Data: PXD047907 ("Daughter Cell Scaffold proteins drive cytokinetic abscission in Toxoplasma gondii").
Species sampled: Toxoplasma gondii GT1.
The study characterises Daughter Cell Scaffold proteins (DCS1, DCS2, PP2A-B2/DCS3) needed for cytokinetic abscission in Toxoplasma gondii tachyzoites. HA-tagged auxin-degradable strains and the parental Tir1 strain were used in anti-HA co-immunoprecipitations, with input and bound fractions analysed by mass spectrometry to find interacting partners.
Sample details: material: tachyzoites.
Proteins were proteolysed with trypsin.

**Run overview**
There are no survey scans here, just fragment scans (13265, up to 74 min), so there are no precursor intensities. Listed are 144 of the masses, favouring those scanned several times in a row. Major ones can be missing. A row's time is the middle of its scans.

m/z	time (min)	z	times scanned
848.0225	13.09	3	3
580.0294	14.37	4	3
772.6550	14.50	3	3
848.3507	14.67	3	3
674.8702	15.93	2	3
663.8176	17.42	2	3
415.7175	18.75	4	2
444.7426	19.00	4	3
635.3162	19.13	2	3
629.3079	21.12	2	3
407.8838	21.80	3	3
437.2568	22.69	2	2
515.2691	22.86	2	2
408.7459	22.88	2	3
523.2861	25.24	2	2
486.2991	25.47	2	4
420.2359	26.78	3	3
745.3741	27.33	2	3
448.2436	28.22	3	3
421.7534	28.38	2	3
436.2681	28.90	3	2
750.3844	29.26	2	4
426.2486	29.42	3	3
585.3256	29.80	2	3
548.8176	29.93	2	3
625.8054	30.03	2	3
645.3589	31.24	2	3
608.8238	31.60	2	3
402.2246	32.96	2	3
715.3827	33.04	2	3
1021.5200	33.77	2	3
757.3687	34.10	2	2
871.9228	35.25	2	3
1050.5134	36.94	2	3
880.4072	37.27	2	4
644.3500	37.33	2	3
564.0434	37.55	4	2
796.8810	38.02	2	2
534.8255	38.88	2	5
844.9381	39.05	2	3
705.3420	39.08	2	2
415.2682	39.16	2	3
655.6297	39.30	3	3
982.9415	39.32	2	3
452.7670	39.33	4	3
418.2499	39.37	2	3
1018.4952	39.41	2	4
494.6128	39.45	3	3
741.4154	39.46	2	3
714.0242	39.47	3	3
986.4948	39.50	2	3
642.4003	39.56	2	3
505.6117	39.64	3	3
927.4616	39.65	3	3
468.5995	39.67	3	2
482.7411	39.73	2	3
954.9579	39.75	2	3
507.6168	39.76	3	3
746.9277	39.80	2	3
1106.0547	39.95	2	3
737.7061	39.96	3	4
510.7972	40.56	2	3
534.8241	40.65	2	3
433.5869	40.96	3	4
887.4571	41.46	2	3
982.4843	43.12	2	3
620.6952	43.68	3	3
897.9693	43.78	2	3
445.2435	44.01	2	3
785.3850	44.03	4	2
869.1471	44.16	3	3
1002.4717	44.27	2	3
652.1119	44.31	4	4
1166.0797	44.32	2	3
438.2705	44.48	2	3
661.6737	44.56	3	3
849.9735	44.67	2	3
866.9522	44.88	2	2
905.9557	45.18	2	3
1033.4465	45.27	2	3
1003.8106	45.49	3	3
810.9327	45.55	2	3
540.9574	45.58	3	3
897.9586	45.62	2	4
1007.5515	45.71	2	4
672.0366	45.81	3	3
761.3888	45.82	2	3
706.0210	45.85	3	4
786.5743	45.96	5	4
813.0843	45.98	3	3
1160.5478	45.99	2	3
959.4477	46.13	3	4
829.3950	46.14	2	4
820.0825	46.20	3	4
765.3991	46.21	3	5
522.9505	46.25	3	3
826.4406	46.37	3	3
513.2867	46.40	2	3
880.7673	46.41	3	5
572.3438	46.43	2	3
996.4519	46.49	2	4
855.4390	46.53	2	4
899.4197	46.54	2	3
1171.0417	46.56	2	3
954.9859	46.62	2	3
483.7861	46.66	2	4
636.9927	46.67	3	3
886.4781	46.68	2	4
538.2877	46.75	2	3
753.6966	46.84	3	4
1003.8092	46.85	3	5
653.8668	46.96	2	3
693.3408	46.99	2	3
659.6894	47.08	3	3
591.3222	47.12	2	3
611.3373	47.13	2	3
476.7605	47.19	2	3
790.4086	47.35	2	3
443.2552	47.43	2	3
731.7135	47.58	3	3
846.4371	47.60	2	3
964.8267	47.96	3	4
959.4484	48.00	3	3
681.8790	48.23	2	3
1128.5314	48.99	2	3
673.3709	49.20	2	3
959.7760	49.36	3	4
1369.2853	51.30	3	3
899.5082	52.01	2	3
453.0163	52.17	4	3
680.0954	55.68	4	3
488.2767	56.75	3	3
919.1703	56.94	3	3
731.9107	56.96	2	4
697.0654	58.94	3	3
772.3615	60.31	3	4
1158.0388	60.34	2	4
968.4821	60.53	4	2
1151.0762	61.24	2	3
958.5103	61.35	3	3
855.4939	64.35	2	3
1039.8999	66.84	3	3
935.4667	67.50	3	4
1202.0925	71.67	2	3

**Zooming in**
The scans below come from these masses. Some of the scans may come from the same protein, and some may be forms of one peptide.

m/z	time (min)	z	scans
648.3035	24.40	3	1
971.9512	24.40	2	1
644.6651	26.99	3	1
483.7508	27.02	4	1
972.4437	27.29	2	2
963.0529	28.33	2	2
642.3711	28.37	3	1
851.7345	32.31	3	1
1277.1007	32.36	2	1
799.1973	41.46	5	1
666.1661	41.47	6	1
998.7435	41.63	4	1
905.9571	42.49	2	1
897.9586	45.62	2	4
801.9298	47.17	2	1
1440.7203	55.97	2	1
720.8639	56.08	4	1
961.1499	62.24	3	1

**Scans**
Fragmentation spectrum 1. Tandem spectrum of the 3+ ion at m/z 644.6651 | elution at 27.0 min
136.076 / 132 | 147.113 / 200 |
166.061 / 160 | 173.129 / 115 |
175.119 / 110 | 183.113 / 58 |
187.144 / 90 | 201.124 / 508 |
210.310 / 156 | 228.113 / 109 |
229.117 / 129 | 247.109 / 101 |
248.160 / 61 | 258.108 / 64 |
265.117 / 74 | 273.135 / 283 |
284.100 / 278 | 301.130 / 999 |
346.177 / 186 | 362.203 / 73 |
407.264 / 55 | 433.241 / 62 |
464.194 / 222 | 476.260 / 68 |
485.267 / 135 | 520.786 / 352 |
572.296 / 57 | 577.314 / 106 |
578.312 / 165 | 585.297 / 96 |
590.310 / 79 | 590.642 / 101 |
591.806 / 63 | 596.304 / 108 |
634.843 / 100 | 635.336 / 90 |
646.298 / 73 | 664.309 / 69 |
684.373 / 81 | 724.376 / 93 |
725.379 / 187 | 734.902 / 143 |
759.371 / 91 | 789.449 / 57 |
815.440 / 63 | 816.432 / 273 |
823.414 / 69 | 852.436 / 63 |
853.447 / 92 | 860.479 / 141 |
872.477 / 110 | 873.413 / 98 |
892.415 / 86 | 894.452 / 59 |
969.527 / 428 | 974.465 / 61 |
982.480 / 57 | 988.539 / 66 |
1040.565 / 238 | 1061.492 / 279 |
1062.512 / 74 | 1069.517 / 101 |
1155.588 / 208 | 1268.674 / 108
Peaks accounted for: 147.113 (y1 +K); 407.264 (y3 +FI); 872.477 (y7); 969.527 (y8 +P); 485.267 (y8 2+); 1040.565 (y9 +A); 520.786 (y9 2+); 1155.588 (y10 +D); 1268.674 (y11 +I); 634.843 (y11 2+); 684.373 (y12 2+ +V); 734.902 (y13 2+ +T); 816.432 (y14 2+ +Y); 590.310 (y15 3+ +H); 301.130 (b2 +YH); 464.194 (b3 +Y); 664.309 (b5 +TV); 892.415 (b7 +ID); 476.260 (y8-H2O 2+); 646.298 (b5-H2O); 273.135 (a2); 173.129 (int(TV-CO)); 183.113 (int(TV-H2O)); 201.124 (int(TV)); 229.117 (int(ID)); 247.109 (int(YT-H2O)); 265.117 (int(YT)); 136.076 (imm. Y); 590.642 (y15 3+ M+1)
Ranking:
* YHYTVIDAPGHRDFIK, confident, 99%
From: Elongation factor 1-alpha (TGRH88_019820, B6KN45)

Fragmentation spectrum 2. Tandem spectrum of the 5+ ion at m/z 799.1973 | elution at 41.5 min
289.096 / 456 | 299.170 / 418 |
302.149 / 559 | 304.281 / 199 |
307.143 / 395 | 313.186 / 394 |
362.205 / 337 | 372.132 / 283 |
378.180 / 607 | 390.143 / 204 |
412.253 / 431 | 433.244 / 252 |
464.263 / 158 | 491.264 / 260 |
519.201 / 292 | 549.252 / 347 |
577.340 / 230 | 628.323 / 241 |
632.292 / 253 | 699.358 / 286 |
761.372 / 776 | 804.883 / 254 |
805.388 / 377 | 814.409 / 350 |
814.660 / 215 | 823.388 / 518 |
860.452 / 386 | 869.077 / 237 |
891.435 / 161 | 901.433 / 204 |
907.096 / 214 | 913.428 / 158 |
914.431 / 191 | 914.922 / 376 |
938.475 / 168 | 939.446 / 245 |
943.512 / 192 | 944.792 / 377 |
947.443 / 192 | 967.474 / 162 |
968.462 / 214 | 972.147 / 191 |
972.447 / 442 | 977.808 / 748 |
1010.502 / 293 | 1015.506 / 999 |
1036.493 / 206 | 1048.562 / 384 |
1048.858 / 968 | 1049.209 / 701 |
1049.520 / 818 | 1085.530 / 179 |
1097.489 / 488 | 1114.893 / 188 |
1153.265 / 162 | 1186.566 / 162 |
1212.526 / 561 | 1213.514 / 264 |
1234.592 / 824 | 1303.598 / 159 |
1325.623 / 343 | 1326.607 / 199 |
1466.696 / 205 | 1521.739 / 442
Peaks accounted for: 307.143 (y2 +C(+57.02)K); 378.180 (y3 +A); 491.264 (y4 +I); 628.323 (y5 +H); 699.358 (y6 +A); 1097.489 (y9 +C(+57.02)HT); 549.252 (y9 2+); 1212.526 (y10 +D); 1325.623 (y11 +I); 1521.739 (y13 +PV); 761.372 (y13 2+); 804.883 (y14 2+ +S); 914.922 (y16 2+ +GY); 972.447 (y17 2+ +N(+0.98)); 1036.493 (y18 2+ +K); 1234.592 (y22 2+); 823.388 (y22 3+); 869.077 (y23 3+ +H); 907.096 (y24 3+ +N); 944.792 (y25 3+ +L); 977.808 (y26 3+ +V); 1015.506 (y27 3+ +I); 1114.893 (y30 3+ +AQV); 289.096 (b3 +GC(+57.02)A); 390.143 (b4 +T); 372.132 (b4-H2O); 519.201 (b5-H2O); 632.292 (b6-H2O); 299.170 (int(AQV)); 313.186 (int(LAQ)); 362.205 (int(TFL)); 412.253 (int(LAQV)); 433.244 (int(ATFL)); 464.263 (int(VLNH)); 805.388 (y14 2+ M+1)
Ranking:
* GC(+57.02)ATFLAQVIVLNHPGEIKN(+0.98)GYSPVIDC(+57.02)HTAHIAC(+57.02)K, confident, 98%
From: Elongation factor 1-alpha (TGRH88_019820, B6KN45)

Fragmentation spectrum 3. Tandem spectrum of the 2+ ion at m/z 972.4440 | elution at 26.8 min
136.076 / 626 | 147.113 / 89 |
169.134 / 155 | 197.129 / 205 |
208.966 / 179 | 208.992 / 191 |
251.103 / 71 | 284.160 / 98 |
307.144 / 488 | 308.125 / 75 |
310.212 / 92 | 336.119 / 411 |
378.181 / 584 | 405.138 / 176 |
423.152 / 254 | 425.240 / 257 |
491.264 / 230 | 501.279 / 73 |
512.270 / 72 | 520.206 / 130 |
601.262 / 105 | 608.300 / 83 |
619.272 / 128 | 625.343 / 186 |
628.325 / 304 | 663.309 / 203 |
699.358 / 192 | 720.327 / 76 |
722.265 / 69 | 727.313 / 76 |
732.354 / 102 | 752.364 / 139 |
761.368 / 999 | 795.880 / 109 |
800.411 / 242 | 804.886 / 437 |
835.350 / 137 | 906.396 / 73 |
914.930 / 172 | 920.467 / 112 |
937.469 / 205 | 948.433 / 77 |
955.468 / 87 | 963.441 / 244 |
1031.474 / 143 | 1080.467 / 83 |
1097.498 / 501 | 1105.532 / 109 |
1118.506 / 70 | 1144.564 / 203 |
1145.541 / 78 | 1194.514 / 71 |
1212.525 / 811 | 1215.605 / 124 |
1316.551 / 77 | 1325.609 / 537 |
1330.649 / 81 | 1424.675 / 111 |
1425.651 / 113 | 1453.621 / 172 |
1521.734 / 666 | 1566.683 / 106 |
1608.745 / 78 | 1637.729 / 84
Against scan 2, this peptide measures about 2048.08 Da lighter. Shared peaks include that scan's y6, y9, y10, y11, y13, y13 2+, y14 2+ and y16 2+.
Peaks accounted for: 147.113 (y1 +K); 307.144 (y2 +C(+57.02)); 378.181 (y3 +A); 491.264 (y4 +I); 628.325 (y5 +H); 699.358 (y6 +A); 800.411 (y7 +T); 937.469 (y8 +H); 1097.498 (y9 +C(+57.02)); 1212.525 (y10 +D); 1325.609 (y11 +I); 663.309 (y11 2+); 1424.675 (y12 +V); 1521.734 (y13 +P); 761.368 (y13 2+); 804.886 (y14 2+ +S); 914.930 (y16 2+ +GY); 336.119 (b3 +N(+0.98)GY); 423.152 (b4 +S); 520.206 (b5 +P); 619.272 (b6 +V); 732.354 (b7 +I); 1316.551 (b12); 1453.621 (b13 +H); 727.313 (b13 2+); 1637.729 (b15 +IA); 1080.467 (y9-NH3); 1194.514 (y10-H2O); 752.364 (y13-H2O 2+); 795.880 (y14-H2O 2+); 405.138 (b4-H2O); 601.262 (b6-H2O); 308.125 (a3); 963.441 (precursor-H2O 2+); 169.134 (int(PV-CO)); 197.129 (int(PV)); 251.103 (int(YS)); 284.160 (int(SPV)); 310.212 (int(PVI)); 425.240 (int(PVID)); 136.076 (imm. Y)
Ranking:
* N(+0.98)GYSPVIDC(+57.02)HTAHIAC(+57.02)K, confident, 99%
From: Elongation factor 1-alpha (TGRH88_019820, B6KN45)

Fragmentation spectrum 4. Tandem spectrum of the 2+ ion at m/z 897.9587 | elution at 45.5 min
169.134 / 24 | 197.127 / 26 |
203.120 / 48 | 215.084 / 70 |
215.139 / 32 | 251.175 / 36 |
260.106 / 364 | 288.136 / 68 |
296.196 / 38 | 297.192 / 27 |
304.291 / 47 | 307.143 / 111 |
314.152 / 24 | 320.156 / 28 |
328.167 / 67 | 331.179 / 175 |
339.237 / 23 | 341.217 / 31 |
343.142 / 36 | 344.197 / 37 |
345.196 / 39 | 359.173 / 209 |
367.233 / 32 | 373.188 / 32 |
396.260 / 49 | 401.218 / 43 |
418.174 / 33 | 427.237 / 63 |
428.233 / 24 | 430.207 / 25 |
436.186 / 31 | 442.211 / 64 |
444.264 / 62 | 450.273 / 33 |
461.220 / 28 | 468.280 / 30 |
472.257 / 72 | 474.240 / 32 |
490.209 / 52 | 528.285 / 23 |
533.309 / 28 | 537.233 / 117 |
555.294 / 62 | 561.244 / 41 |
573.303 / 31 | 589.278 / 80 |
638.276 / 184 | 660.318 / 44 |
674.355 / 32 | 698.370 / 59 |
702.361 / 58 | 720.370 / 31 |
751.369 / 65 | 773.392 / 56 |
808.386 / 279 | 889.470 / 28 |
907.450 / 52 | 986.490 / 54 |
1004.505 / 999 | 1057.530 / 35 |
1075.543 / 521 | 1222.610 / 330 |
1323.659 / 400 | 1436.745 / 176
Peaks accounted for: 307.143 (y2 +C(+57.02)K); 436.186 (y3 +E); 537.233 (y4 +T); 638.276 (y5 +T); 751.369 (y6 +L); 808.386 (y7 +G); 907.450 (y8 +V); 1004.505 (y9 +P); 1075.543 (y10 +A); 1222.610 (y11 +F); 1323.659 (y12 +T); 1436.745 (y13 +L); 260.106 (b3 +AGM); 359.173 (b4 +V); 472.257 (b5 +L); 573.303 (b6 +T); 720.370 (b7 +F); 418.174 (y3-H2O); 986.490 (y9-H2O); 1057.530 (y10-H2O); 555.294 (b6-H2O); 702.361 (b7-H2O); 773.392 (b8-H2O); 331.179 (a4); 444.264 (a5); 169.134 (int(PV-CO)); 197.127 (int(PV)); 215.139 (int(LT)); 288.136 (int(GMV)); 344.197 (int(MVL)); 367.233 (int(PVGL)); 401.218 (int(GMVL)); 468.280 (int(PVGLT))
Ranking:
* AGMVLTFAPVGLTTEC(+57.02)K, confident, 99%
From: Elongation factor 1-alpha (TGRH88_019820, B6KN45)

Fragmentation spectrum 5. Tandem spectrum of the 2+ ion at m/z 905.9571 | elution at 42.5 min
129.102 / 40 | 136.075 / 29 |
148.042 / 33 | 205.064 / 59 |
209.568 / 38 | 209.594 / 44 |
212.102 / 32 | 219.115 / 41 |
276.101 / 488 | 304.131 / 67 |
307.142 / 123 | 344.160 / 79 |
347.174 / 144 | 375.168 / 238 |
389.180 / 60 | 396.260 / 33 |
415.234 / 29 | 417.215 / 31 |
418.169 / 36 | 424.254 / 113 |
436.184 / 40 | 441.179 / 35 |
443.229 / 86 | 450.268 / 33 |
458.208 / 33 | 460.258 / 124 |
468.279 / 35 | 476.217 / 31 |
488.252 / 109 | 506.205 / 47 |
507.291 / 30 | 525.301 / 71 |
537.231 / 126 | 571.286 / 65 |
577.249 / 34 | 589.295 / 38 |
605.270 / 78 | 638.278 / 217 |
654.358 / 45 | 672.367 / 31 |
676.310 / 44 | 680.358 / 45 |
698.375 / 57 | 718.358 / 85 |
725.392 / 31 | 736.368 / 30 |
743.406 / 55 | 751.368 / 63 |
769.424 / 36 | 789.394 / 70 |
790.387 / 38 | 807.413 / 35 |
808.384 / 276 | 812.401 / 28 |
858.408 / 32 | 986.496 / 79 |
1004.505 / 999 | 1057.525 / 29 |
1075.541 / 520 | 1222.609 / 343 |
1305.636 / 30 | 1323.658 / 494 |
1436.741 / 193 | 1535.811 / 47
Relative to scan 4, the neutral mass is about 16.00 Da heavier. Shared peaks include that scan's y5, y6, y7, y9, y10, y11, y12 and y13. Moved by the same mass: scan 4's b3 to 276.101, b4 to 375.168, b5 to 488.252, b6 to 589.295, b7 to 736.368.
Peaks accounted for: 307.142 (y2 +C(+57.02)K); 436.184 (y3 +E); 537.231 (y4 +T); 638.278 (y5 +T); 751.368 (y6 +L); 808.384 (y7 +G); 1004.505 (y9 +PV); 1075.541 (y10 +A); 1222.609 (y11 +F); 1323.658 (y12 +T); 1436.741 (y13 +L); 1535.811 (y14 +V); 276.101 (b3 +AGM(+15.99)); 375.168 (b4 +V); 488.252 (b5 +L); 589.295 (b6 +T); 736.368 (b7 +F); 129.102 (y1-H2O); 418.169 (y3-H2O); 986.496 (y9-H2O); 1057.525 (y10-H2O); 1305.636 (y12-H2O); 212.102 (b3-CH4SO); 424.254 (b5-CH4SO); 525.301 (b6-CH4SO); 571.286 (b6-H2O); 672.367 (b7-CH4SO); 718.358 (b7-H2O); 743.406 (b8-CH4SO); 789.394 (b8-H2O); 347.174 (a4); 460.258 (a5); 205.064 (int(GM(+15.99))); 304.131 (int(GM(+15.99)V)); 415.234 (int(FAPV)); 417.215 (int(GM(+15.99)VL)); 468.279 (int(PVGLT))
Ranking:
* AGM(+15.99)VLTFAPVGLTTEC(+57.02)K, confident, 99%
From: Elongation factor 1-alpha (TGRH88_019820, B6KN45)

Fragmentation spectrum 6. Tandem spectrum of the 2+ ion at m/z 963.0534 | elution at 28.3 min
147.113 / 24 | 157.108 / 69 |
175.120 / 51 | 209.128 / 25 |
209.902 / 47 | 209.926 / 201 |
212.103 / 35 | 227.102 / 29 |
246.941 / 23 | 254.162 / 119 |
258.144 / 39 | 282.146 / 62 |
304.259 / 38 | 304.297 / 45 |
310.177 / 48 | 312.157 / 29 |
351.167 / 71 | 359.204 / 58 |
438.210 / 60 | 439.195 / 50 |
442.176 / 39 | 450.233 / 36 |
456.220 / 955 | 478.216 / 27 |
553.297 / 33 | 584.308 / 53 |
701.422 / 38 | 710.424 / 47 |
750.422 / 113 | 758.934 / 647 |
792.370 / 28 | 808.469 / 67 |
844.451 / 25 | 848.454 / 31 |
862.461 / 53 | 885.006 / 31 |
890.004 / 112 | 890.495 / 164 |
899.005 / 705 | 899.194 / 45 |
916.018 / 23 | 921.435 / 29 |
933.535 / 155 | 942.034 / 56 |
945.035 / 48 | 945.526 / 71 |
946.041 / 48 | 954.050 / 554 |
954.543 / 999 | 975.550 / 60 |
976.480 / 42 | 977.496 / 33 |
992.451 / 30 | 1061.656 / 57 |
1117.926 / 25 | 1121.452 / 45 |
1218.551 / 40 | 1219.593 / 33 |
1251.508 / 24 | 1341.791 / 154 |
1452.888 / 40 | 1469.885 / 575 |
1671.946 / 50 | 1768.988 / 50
Peaks accounted for: 147.113 (y1 +K); 310.177 (y2 +Y); 862.461 (y7); 975.550 (y8 +L); 1341.791 (y11 +PLR); 1469.885 (y12 +K); 1671.946 (y14 +SD); 1768.988 (y15 +P); 885.006 (y15 2+); 254.162 (b2 +RP); 456.220 (b4 +SD); 584.308 (b5 +K); 701.422 (b12 2+); 758.934 (b13 2+ +D); 808.469 (b14 2+ +V); 890.004 (b15 2+ +Y); 844.451 (y7-H2O); 438.210 (b4-H2O); 439.195 (b4-NH3); 933.535 (b8-NH3); 750.422 (b13-NH3 2+); 954.050 (precursor-H2O 2+); 954.543 (precursor-NH3 2+); 553.297 (int(PLQDV))
Ranking:
* RPSDKPLRLPLQDVYK, confident, 99%
From: Elongation factor 1-alpha (TGRH88_019820, B6KN45)

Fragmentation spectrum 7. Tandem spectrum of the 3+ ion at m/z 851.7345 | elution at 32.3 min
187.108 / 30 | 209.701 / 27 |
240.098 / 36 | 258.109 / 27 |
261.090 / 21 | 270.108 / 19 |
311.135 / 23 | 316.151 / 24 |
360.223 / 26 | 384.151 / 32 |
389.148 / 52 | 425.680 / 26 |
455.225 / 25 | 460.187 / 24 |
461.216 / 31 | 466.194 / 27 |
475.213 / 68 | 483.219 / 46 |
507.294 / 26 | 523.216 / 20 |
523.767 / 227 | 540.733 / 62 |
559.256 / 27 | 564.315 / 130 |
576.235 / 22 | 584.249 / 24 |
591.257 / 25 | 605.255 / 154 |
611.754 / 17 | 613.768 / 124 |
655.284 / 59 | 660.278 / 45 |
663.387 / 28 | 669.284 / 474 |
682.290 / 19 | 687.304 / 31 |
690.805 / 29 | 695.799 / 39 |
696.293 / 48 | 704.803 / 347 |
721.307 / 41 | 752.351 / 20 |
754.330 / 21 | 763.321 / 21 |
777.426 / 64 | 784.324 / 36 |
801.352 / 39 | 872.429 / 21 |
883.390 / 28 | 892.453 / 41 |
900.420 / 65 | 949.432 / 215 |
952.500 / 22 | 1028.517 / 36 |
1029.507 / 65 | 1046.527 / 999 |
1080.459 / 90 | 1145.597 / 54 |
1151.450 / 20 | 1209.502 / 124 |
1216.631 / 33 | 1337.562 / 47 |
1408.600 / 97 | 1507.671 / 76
Peaks accounted for: 360.223 (y3 +NVK); 507.294 (y4 +F); 564.315 (y5 +G); 663.387 (y6 +V); 777.426 (y7 +N); 892.453 (y8 +D); 1046.527 (y10 +PG); 523.767 (y10 2+); 1145.597 (y11 +V); 1216.631 (y12 +A); 187.108 (b2 +SV); 316.151 (b3 +E); 584.249 (b5 +MH); 721.307 (b6 +H); 425.680 (b7 2+ +E); 475.213 (b8 2+ +V); 1080.459 (b9 +M); 540.733 (b9 2+); 1209.502 (b10 +E); 605.255 (b10 2+); 1337.562 (b11 +Q); 669.284 (b11 2+); 1408.600 (b12 +A); 704.803 (b12 2+); 1507.671 (b13 +V); 1028.517 (y10-H2O); 1029.507 (y10-NH3); 660.278 (b11-H2O 2+); 695.799 (b12-H2O 2+); 696.293 (b12-NH3 2+); 240.098 (int(EQ-H2O)); 258.109 (int(EQ)); 261.090 (int(EM)); 270.108 (int(PGD)); 384.151 (int(PGDN)); 389.148 (int(MEQ)); 460.187 (int(MEQA)); 483.219 (int(PGDNV))
Ranking:
* SVEMHHEVMEQAVPGDNVGFNVK, confident, 99%
From: Elongation factor 1-alpha (TGRH88_019820, B6KN45)

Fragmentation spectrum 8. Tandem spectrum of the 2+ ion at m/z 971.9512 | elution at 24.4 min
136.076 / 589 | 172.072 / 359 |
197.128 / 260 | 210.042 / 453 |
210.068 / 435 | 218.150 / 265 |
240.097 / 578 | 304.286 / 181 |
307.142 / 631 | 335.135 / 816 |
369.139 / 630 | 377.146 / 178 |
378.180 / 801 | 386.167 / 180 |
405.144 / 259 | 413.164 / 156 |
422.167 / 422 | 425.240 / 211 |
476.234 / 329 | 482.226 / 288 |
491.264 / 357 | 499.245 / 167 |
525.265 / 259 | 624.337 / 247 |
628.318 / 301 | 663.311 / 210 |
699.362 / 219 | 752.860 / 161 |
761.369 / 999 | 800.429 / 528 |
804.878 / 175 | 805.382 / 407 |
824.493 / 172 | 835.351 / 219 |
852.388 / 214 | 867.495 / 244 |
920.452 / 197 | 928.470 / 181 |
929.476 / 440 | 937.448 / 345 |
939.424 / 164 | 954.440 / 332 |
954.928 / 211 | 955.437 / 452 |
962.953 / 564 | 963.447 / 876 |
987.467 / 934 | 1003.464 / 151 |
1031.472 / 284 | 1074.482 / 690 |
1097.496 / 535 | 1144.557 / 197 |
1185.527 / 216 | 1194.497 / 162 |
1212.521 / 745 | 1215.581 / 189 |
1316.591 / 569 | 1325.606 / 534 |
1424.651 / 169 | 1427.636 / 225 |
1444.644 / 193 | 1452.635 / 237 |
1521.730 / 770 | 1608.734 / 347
Compared with scan 3, the neutral mass is about 0.99 Da lighter. Shared peaks include scan 3's y6, y9, y10, y11, y11 2+, y13, y13 2+ and y14 2+. Moved by the same mass: that scan's b3 to 335.135, b4 to 422.167, b13 to 1452.635.
Peaks accounted for: 307.142 (y2 +C(+57.02)K); 378.180 (y3 +A); 491.264 (y4 +I); 628.318 (y5 +H); 699.362 (y6 +A); 1097.496 (y9 +C(+57.02)HT); 1212.521 (y10 +D); 1325.606 (y11 +I); 663.311 (y11 2+); 1521.730 (y13 +PV); 761.369 (y13 2+); 804.878 (y14 2+ +S); 172.072 (b2 +NG); 335.135 (b3 +Y); 422.167 (b4 +S); 1452.635 (b13); 920.452 (y8-NH3); 1194.497 (y10-H2O); 752.860 (y13-NH3 2+); 405.144 (b4-NH3); 962.953 (precursor-H2O 2+); 963.447 (precursor-NH3 2+); 197.128 (int(PV)); 425.240 (int(PVID)); 136.076 (imm. Y)
Ranking:
* NGYSPVIDC(+57.02)HTAHIAC(+57.02)K, confident, 99%
From: Elongation factor 1-alpha (TGRH88_019820, B6KN45)

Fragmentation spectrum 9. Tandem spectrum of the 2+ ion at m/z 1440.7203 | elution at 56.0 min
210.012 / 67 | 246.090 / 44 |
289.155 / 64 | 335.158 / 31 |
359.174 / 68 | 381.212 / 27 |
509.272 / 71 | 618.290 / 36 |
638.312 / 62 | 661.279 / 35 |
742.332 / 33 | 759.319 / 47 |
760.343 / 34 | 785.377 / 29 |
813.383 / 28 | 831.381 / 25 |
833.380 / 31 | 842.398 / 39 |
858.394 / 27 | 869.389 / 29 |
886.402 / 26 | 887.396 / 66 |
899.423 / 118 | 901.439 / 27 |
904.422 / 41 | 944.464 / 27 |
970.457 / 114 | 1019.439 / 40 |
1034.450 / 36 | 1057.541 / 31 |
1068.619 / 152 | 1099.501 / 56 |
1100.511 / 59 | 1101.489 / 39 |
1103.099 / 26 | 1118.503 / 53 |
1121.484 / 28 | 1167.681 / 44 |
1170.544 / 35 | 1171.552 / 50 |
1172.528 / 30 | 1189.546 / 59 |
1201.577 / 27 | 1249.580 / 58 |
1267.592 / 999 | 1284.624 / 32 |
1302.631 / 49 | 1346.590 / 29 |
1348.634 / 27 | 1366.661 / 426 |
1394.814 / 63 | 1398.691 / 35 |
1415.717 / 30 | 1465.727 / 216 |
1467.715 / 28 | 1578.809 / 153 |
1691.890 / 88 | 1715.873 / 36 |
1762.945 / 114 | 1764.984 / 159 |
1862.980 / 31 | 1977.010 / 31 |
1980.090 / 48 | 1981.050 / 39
Peaks accounted for: 381.212 (y3 +FSK); 509.272 (y5 +GA); 638.312 (y6 +E); 785.377 (y7 +F); 842.398 (y8 +G); 899.423 (y9 +G); 970.457 (y10 +A); 1099.501 (y11 +E); 1170.544 (y12 +A); 1267.592 (y13 +P); 1366.661 (y14 +V); 1465.727 (y15 +V); 1578.809 (y16 +L); 1691.890 (y17 +L); 1762.945 (y18 +A); 1977.010 (y20 +DV); 246.090 (b2 +NM); 359.174 (b3 +I); 618.290 (b6 +TGT); 833.380 (b8 +SQ); 904.422 (b9 +A); 1019.439 (b10 +D); 1118.503 (b11 +V); 1189.546 (b12 +A); 1302.631 (b13 +L); 1415.717 (b14 +L); 1249.580 (y13-H2O); 886.402 (b9-H2O); 887.396 (b9-NH3); 1101.489 (b11-NH3); 1172.528 (b12-NH3); 1284.624 (b13-H2O); 1398.691 (b14-NH3); 1100.511 (y11 M+1); 1171.552 (y12 M+1)
Ranking:
* NMITGTSQADVALLVVPAEAGGFEGAFSK, confident, 99%
From: Elongation factor 1-alpha (TGRH88_019820, B6KN45)

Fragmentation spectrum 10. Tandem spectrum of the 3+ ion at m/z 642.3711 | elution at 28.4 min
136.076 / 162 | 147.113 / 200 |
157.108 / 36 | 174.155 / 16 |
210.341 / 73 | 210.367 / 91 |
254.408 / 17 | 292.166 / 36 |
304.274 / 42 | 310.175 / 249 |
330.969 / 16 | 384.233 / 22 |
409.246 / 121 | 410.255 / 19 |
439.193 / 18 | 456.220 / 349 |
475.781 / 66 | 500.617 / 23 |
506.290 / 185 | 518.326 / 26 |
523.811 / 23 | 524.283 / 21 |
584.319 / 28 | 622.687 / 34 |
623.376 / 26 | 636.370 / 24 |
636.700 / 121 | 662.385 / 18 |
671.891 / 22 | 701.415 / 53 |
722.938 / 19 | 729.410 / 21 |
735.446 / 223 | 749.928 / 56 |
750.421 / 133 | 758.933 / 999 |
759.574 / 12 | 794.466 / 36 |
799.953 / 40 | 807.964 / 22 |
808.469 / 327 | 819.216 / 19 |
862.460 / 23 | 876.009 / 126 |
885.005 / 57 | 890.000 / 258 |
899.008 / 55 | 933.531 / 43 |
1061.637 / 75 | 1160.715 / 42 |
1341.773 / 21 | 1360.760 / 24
The same neutral mass as scan 6, at another charge and at about the same time. Shared peaks include scan 6's b13 2+, b14 2+, b15 2+, y1, y2, y7, y11 and y15 2+.
Peaks accounted for: 147.113 (y1 +K); 310.175 (y2 +Y); 409.246 (y3 +V); 862.460 (y7); 1341.773 (y11); 735.446 (y12 2+ +K); 885.005 (y15 2+ +PSD); 456.220 (b4); 584.319 (b5 +K); 475.781 (b8 2+ +PLR); 701.415 (b12 2+); 758.933 (b13 2+ +D); 808.469 (b14 2+ +V); 890.000 (b15 2+ +Y); 292.166 (y2-H2O); 662.385 (y11-H2O 2+); 876.009 (y15-H2O 2+); 439.193 (b4-NH3); 933.531 (b8-NH3); 523.811 (b9-NH3 2+); 749.928 (b13-H2O 2+); 750.421 (b13-NH3 2+); 799.953 (b14-NH3 2+); 636.370 (precursor-H2O 3+); 636.700 (precursor-NH3 3+); 136.076 (imm. Y)
Ranking:
* RPSDKPLRLPLQDVYK, confident, 99%
From: Elongation factor 1-alpha (TGRH88_019820, B6KN45)

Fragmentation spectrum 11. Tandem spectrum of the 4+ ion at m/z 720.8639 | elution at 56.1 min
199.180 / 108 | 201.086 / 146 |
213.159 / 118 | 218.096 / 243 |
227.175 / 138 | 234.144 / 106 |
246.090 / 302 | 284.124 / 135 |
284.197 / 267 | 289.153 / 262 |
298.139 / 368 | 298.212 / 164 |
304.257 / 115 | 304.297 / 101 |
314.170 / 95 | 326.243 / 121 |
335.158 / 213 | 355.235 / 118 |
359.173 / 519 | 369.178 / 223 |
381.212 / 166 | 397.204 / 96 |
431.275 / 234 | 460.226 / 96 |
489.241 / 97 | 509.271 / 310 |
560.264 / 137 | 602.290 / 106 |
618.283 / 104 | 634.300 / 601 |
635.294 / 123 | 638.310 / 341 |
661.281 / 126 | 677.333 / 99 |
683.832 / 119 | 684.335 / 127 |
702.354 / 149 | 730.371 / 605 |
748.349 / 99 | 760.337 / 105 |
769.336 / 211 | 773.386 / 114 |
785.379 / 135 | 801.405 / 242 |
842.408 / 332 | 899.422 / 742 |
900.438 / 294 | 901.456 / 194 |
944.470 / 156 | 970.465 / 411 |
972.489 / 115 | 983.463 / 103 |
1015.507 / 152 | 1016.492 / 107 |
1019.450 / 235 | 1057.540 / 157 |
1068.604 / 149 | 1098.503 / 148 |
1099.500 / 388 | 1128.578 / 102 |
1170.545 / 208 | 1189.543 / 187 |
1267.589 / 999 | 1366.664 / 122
The same neutral mass as scan 9, in a different charge state and at about the same time. Shared peaks include that scan's y7, y8, y9, y10, y11, y12, y13 and y14.
Peaks accounted for: 234.144 (y2 +SK); 381.212 (y3 +F); 509.271 (y5 +GA); 638.310 (y6 +E); 785.379 (y7 +F); 842.408 (y8 +G); 899.422 (y9 +G); 970.465 (y10 +A); 1099.500 (y11 +E); 1170.545 (y12 +A); 1267.589 (y13 +P); 634.300 (y13 2+); 1366.664 (y14 +V); 683.832 (y14 2+); 246.090 (b2 +NM); 359.173 (b3 +I); 460.226 (b4 +T); 618.283 (b6 +GT); 1019.450 (b10); 1189.543 (b12 +VA); 218.096 (a2); 199.180 (int(LL-CO)); 201.086 (int(AE)); 213.159 (int(LV)); 227.175 (int(LL)); 284.197 (int(VAL)); 298.139 (int(PAE)); 298.212 (int(ALL)); 326.243 (int(LLV)); 369.178 (int(PAEA)); 397.204 (int(VPAE)); 684.335 (y14 2+ M+1)
Ranking:
* NMITGTSQADVALLVVPAEAGGFEGAFSK, confident, 99%
From: Elongation factor 1-alpha (TGRH88_019820, B6KN45)

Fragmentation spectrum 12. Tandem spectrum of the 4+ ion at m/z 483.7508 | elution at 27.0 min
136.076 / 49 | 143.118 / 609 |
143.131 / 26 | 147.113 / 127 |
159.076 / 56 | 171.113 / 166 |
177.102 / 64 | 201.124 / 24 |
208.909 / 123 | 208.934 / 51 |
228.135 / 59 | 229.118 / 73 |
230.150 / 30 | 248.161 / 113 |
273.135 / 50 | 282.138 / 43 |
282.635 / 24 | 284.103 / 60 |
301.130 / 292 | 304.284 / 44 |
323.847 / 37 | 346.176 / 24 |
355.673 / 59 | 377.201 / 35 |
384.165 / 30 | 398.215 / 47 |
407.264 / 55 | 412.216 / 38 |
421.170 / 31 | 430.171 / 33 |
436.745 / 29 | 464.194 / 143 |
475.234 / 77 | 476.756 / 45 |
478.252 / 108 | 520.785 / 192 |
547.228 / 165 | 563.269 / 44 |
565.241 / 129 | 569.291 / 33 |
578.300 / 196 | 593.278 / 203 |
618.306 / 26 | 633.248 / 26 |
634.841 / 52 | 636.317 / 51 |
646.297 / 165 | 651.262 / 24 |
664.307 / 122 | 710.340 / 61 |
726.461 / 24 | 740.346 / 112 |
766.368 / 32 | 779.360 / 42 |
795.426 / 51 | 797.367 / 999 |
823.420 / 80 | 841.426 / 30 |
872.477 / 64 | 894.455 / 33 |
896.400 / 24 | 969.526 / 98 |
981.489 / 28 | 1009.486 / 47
The same neutral mass as scan 1, in a different charge state and at about the same time. Recurring here: scan 1's b3, b5, y1, y3, y7, y8, y9 2+ and y11 2+.
Peaks accounted for: 147.113 (y1 +K); 407.264 (y3 +FI); 872.477 (y7); 436.745 (y7 2+); 969.526 (y8 +P); 323.847 (y8 3+); 520.785 (y9 2+ +A); 578.300 (y10 2+ +D); 634.841 (y11 2+ +I); 301.130 (b2 +YH); 464.194 (b3 +Y); 565.241 (b4 +T); 664.307 (b5 +V); 476.756 (y8-NH3 2+); 569.291 (y10-H2O 2+); 547.228 (b4-H2O); 646.297 (b5-H2O); 273.135 (a2); 636.317 (a5); 563.269 (int(PGHRD)); 710.340 (int(PGHRDF)); 136.076 (imm. Y)
Ranking:
* YHYTVIDAPGHRDFIK, confident, 99%
From: Elongation factor 1-alpha (TGRH88_019820, B6KN45)

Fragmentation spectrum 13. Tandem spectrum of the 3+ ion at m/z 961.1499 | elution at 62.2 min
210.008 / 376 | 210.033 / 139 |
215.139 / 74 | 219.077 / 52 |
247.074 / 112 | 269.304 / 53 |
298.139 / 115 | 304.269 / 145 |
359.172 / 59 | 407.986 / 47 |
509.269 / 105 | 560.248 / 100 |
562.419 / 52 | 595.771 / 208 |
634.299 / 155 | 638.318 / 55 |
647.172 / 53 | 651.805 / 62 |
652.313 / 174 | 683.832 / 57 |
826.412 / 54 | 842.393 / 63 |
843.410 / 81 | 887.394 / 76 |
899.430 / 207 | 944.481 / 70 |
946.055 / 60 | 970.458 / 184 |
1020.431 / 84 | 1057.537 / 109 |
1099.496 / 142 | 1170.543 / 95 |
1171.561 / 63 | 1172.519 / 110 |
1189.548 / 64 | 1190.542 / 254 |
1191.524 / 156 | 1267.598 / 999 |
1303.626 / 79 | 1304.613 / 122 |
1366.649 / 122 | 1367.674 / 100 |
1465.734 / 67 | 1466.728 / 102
Against scan 11, the neutral mass is about 1.00 Da heavier. Shared peaks include that scan's y9, y10, y11, y12, y13, y13 2+, y14 and y14 2+. Moved by the same mass: that scan's b10 to 1020.431, b12 to 1190.542.
Peaks accounted for: 509.269 (y5); 638.318 (y6 +E); 842.393 (y8 +GF); 899.430 (y9 +G); 970.458 (y10 +A); 1099.496 (y11 +E); 1170.543 (y12 +A); 1267.598 (y13 +P); 634.299 (y13 2+); 1366.649 (y14 +V); 683.832 (y14 2+); 1465.734 (y15 +V); 247.074 (b2 +N(+0.98)M); 1020.431 (b10); 1190.542 (b12 +VA); 1303.626 (b13 +L); 887.394 (b9-H2O); 1172.519 (b12-H2O); 219.077 (a2); 215.139 (int(IT)); 298.139 (int(PAE)); 1466.728 (y15 M+1)
Ranking:
* N(+0.98)MITGTSQADVALLVVPAEAGGFEGAFSK, likely, 80%
* NMITGTSQ(+0.98)ADVALLVVPAEAGGFEGAFSK, unlikely, 5%
The fragments leave the site open.
From: Elongation factor 1-alpha (TGRH88_019820, B6KN45)

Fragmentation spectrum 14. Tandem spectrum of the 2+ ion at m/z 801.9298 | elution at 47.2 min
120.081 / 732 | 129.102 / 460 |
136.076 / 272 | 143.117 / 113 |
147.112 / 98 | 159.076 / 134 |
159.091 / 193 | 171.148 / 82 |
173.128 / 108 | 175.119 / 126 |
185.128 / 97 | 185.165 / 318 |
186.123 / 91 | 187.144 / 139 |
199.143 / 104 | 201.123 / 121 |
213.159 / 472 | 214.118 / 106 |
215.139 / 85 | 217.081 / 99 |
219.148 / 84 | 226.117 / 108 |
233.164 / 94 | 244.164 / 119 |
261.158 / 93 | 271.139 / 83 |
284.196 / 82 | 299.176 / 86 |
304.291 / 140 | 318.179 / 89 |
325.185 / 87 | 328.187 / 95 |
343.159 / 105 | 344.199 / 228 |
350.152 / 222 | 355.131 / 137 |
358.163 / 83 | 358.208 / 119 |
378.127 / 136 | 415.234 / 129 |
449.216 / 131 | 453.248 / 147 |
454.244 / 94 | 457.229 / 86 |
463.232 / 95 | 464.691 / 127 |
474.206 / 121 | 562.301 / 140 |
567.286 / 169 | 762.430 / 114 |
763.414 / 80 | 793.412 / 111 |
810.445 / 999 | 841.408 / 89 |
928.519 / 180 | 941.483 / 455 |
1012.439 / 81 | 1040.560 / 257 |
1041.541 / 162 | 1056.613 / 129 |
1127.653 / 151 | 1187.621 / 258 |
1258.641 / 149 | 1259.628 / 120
Peaks accounted for: no assignments
Ranking: unidentified

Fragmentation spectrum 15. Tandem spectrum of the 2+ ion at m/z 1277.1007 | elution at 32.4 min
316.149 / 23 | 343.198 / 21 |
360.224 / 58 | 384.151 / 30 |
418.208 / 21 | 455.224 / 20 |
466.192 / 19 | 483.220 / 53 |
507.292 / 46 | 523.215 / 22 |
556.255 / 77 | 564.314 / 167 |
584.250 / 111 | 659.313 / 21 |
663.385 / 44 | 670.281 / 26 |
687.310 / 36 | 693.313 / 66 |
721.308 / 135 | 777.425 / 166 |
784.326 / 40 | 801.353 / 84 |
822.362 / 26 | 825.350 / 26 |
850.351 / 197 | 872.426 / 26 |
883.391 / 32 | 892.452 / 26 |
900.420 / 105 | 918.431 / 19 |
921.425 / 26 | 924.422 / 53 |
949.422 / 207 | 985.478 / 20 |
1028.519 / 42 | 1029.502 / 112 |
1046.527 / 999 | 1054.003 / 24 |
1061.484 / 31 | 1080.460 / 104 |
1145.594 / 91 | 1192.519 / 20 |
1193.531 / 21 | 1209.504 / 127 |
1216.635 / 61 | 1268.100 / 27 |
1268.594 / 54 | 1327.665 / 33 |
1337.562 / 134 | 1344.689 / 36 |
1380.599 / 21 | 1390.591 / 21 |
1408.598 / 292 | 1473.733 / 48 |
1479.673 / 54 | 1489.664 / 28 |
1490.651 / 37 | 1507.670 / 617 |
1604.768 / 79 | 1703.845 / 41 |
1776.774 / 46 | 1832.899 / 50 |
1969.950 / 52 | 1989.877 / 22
Same neutral mass as scan 7, at another charge and at about the same time. Recurring here: that scan's y4, y5, y6, y7, y8, y10, y11 and y12.
Peaks accounted for: 360.224 (y3 +NVK); 507.292 (y4 +F); 564.314 (y5 +G); 663.385 (y6 +V); 777.425 (y7 +N); 892.452 (y8 +D); 1046.527 (y10 +PG); 1145.594 (y11 +V); 1216.635 (y12 +A); 1344.689 (y13 +Q); 1473.733 (y14 +E); 1604.768 (y15 +M); 1703.845 (y16 +V); 1832.899 (y17 +E); 1969.950 (y18 +H); 985.478 (y18 2+); 1054.003 (y19 2+ +H); 316.149 (b3 +SVE); 584.250 (b5 +MH); 721.308 (b6 +H); 850.351 (b7 +E); 949.422 (b8 +V); 1080.460 (b9 +M); 1209.504 (b10 +E); 1337.562 (b11 +Q); 1408.598 (b12 +A); 1507.670 (b13 +V); 1776.774 (b16 +PGD); 1989.877 (b18 +NV); 343.198 (y3-NH3); 1028.519 (y10-H2O); 1029.502 (y10-NH3); 1327.665 (y13-NH3); 1390.591 (b12-H2O); 1489.664 (b13-H2O); 1490.651 (b13-NH3); 822.362 (b15-H2O 2+); 556.255 (a5); 693.313 (a6); 921.425 (a8); 1380.599 (a12); 1479.673 (a13); 1268.100 (precursor-H2O 2+); 1268.594 (precursor-NH3 2+); 384.151 (int(PGDN)); 418.208 (int(NVGF)); 483.220 (int(PGDNV))
Ranking:
* SVEMHHEVMEQAVPGDNVGFNVK, confident, 99%
From: Elongation factor 1-alpha (TGRH88_019820, B6KN45)

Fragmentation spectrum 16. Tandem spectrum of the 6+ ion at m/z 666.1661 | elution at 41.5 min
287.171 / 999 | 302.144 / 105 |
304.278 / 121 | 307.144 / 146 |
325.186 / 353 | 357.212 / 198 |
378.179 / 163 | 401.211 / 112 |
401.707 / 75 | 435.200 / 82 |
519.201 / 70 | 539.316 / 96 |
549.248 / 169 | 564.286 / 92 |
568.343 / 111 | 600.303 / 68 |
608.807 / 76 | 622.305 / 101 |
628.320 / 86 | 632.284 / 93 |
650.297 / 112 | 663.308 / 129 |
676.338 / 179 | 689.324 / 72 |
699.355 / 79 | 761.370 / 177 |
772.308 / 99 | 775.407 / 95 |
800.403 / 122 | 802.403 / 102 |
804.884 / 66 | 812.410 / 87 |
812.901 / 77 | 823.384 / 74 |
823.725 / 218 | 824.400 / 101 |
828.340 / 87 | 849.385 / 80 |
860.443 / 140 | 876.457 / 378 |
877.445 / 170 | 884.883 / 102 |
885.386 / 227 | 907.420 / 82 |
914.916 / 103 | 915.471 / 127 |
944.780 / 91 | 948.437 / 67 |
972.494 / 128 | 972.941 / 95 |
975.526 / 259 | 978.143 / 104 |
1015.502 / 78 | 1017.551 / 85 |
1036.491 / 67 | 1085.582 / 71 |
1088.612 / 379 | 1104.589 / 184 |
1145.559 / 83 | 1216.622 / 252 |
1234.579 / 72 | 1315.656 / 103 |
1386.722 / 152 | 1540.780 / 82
Same neutral mass as scan 2, at another charge and at about the same time. Recurring here: that scan's y13 2+, y14 2+, y16 2+, y18 2+, y22 2+, y22 3+, y25 3+ and y27 3+.
Peaks accounted for: 307.144 (y2 +C(+57.02)K); 378.179 (y3 +A); 628.320 (y5 +HI); 699.355 (y6 +A); 800.403 (y7 +T); 549.248 (y9 2+ +C(+57.02)H); 663.308 (y11 2+ +ID); 761.370 (y13 2+ +PV); 804.884 (y14 2+ +S); 914.916 (y16 2+ +GY); 1036.491 (y18 2+ +KN(+0.98)); 1234.579 (y22 2+); 823.384 (y22 3+); 944.780 (y25 3+ +LNH); 1015.502 (y27 3+ +IV); 650.297 (b6); 849.385 (b8 +AQ); 948.437 (b9 +V); 824.400 (b23 3+); 519.201 (b5-H2O); 632.284 (b6-H2O); 357.212 (int(IKN(+0.98)))
Ranking:
* GC(+57.02)ATFLAQVIVLNHPGEIKN(+0.98)GYSPVIDC(+57.02)HTAHIAC(+57.02)K, probable, 85%
From: Elongation factor 1-alpha (TGRH88_019820, B6KN45)

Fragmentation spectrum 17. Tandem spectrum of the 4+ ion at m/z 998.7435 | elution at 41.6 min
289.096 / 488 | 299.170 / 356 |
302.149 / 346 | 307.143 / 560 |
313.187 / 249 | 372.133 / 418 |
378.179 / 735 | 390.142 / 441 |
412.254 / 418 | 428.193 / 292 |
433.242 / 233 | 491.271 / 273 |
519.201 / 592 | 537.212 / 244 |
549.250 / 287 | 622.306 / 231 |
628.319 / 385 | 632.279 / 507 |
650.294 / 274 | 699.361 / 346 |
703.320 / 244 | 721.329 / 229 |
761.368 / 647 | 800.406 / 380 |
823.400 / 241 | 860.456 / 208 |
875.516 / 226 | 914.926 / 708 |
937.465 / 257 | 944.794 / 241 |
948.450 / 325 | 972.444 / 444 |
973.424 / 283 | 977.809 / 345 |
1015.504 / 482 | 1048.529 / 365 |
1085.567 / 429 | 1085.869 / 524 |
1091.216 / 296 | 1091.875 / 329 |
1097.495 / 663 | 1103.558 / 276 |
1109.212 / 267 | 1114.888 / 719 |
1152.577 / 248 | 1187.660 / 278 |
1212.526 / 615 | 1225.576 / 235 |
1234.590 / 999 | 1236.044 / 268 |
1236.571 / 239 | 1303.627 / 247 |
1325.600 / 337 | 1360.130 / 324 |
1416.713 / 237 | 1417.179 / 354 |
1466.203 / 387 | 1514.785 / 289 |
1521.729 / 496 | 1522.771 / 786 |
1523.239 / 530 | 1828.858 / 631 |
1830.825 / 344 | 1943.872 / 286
Same neutral mass as scan 2, at another charge and at about the same time. Recurring here: scan 2's y16 2+, y17 2+, y22 2+, y22 3+, y25 3+, y26 3+, y27 3+ and y30 3+.
Peaks accounted for: 307.143 (y2 +C(+57.02)K); 378.179 (y3 +A); 491.271 (y4 +I); 628.319 (y5 +H); 699.361 (y6 +A); 800.406 (y7 +T); 937.465 (y8 +H); 1097.495 (y9 +C(+57.02)); 549.250 (y9 2+); 1212.526 (y10 +D); 1325.600 (y11 +I); 1521.729 (y13 +PV); 761.368 (y13 2+); 1828.858 (y16 +GYS); 914.926 (y16 2+); 1943.872 (y17 +N(+0.98)); 972.444 (y17 2+); 1234.590 (y22 2+); 823.400 (y22 3+); 1360.130 (y24 2+ +NH); 944.794 (y25 3+ +L); 1466.203 (y26 2+ +V); 977.809 (y26 3+); 1522.771 (y27 2+ +I); 1015.504 (y27 3+); 1048.529 (y28 3+ +V); 1091.216 (y29 3+ +Q); 1114.888 (y30 3+ +A); 1152.577 (y31 3+ +L); 289.096 (b3 +GC(+57.02)A); 390.142 (b4 +T); 537.212 (b5 +F); 650.294 (b6 +L); 721.329 (b7 +A); 948.450 (b9 +QV); 1225.576 (y22-H2O 2+); 372.133 (b4-H2O); 519.201 (b5-H2O); 632.279 (b6-H2O); 703.320 (b7-H2O); 299.170 (int(AQV)); 313.187 (int(LAQ)); 412.254 (int(LAQV)); 433.242 (int(ATFL))
Ranking:
* GC(+57.02)ATFLAQVIVLNHPGEIKN(+0.98)GYSPVIDC(+57.02)HTAHIAC(+57.02)K, confident, 98%
From: Elongation factor 1-alpha (TGRH88_019820, B6KN45)

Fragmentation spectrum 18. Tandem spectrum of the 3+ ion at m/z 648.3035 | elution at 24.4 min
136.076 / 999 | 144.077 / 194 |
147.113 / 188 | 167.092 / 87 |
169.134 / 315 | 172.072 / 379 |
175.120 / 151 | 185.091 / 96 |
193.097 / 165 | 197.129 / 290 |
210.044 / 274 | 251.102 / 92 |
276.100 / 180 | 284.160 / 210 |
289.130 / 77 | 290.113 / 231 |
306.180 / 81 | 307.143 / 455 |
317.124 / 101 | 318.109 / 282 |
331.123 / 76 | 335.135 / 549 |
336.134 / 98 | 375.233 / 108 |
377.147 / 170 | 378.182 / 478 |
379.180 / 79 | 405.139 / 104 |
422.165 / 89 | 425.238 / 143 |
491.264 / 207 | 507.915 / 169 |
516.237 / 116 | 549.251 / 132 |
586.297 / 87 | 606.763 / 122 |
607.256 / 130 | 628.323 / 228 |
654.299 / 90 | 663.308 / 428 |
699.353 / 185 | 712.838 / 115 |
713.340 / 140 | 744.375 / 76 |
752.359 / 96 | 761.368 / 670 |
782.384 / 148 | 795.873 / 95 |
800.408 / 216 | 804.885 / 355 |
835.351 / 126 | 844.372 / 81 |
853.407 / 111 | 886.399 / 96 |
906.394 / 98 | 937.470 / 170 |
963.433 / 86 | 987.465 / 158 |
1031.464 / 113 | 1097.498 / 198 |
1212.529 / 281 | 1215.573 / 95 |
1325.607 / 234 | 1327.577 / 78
The same neutral mass as scan 8, at another charge and at about the same time. Recurring here: scan 8's y5, y6, y9, y10, y11, y11 2+, y13 2+ and y14 2+.
Peaks accounted for: 147.113 (y1 +K); 307.143 (y2 +C(+57.02)); 378.182 (y3 +A); 491.264 (y4 +I); 628.323 (y5 +H); 699.353 (y6 +A); 800.408 (y7 +T); 937.470 (y8 +H); 1097.498 (y9 +C(+57.02)); 549.251 (y9 2+); 1212.529 (y10 +D); 606.763 (y10 2+); 1325.607 (y11 +I); 663.308 (y11 2+); 712.838 (y12 2+ +V); 761.368 (y13 2+ +P); 804.885 (y14 2+ +S); 172.072 (b2 +NG); 335.135 (b3 +Y); 422.165 (b4 +S); 289.130 (y2-H2O); 290.113 (y2-NH3); 654.299 (y11-H2O 2+); 752.359 (y13-H2O 2+); 795.873 (y14-H2O 2+); 317.124 (b3-H2O); 318.109 (b3-NH3); 405.139 (b4-NH3); 144.077 (a2); 169.134 (int(PV-CO)); 185.091 (int(SP)); 197.129 (int(PV)); 251.102 (int(YS)); 284.160 (int(SPV)); 425.238 (int(PVID)); 136.076 (imm. Y); 713.340 (y12 2+ M+1)
Ranking:
* NGYSPVIDC(+57.02)HTAHIAC(+57.02)K, confident, 99%
From: Elongation factor 1-alpha (TGRH88_019820, B6KN45)

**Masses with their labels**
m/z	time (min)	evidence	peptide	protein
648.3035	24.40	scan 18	NGYSPVIDC(+57.02)HTAHIAC(+57.02)K	Elongation factor 1-alpha (B6KN45)
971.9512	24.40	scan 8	NGYSPVIDC(+57.02)HTAHIAC(+57.02)K	Elongation factor 1-alpha (B6KN45)
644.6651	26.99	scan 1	YHYTVIDAPGHRDFIK	Elongation factor 1-alpha (B6KN45)
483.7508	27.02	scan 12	YHYTVIDAPGHRDFIK	Elongation factor 1-alpha (B6KN45)
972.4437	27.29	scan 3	N(+0.98)GYSPVIDC(+57.02)HTAHIAC(+57.02)K	Elongation factor 1-alpha (B6KN45)
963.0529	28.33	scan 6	RPSDKPLRLPLQDVYK	Elongation factor 1-alpha (B6KN45)
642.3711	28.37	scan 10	RPSDKPLRLPLQDVYK	Elongation factor 1-alpha (B6KN45)
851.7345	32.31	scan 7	SVEMHHEVMEQAVPGDNVGFNVK	Elongation factor 1-alpha (B6KN45)
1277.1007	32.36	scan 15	SVEMHHEVMEQAVPGDNVGFNVK	Elongation factor 1-alpha (B6KN45)
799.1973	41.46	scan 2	GC(+57.02)ATFLAQVIVLNHPGEIKN(+0.98)GYSPVIDC(+57.02)HTAHIAC(+57.02)K	Elongation factor 1-alpha (B6KN45)
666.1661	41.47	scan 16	GC(+57.02)ATFLAQVIVLNHPGEIKN(+0.98)GYSPVIDC(+57.02)HTAHIAC(+57.02)K	Elongation factor 1-alpha (B6KN45)
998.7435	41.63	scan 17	GC(+57.02)ATFLAQVIVLNHPGEIKN(+0.98)GYSPVIDC(+57.02)HTAHIAC(+57.02)K	Elongation factor 1-alpha (B6KN45)
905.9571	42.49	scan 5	AGM(+15.99)VLTFAPVGLTTEC(+57.02)K	Elongation factor 1-alpha (B6KN45)
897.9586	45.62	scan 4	AGMVLTFAPVGLTTEC(+57.02)K	Elongation factor 1-alpha (B6KN45)
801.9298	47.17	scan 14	unknown	-
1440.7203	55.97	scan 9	NMITGTSQADVALLVVPAEAGGFEGAFSK	Elongation factor 1-alpha (B6KN45)
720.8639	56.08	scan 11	NMITGTSQADVALLVVPAEAGGFEGAFSK	Elongation factor 1-alpha (B6KN45)
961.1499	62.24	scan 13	N(+0.98)MITGTSQADVALLVVPAEAGGFEGAFSK (site uncertain)	Elongation factor 1-alpha (B6KN45)

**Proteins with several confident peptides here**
- Scans 1, 2, 3, 4, 5, 6, 7, 8, 9, 10, 11, 12, 13, 15, 16, 17 and 18: 7 peptides of Elongation factor 1-alpha (TGRH88_019820, B6KN45). These scans cover residues 85-129, 226-241, 260-299 and 322-357 of its 448 residues.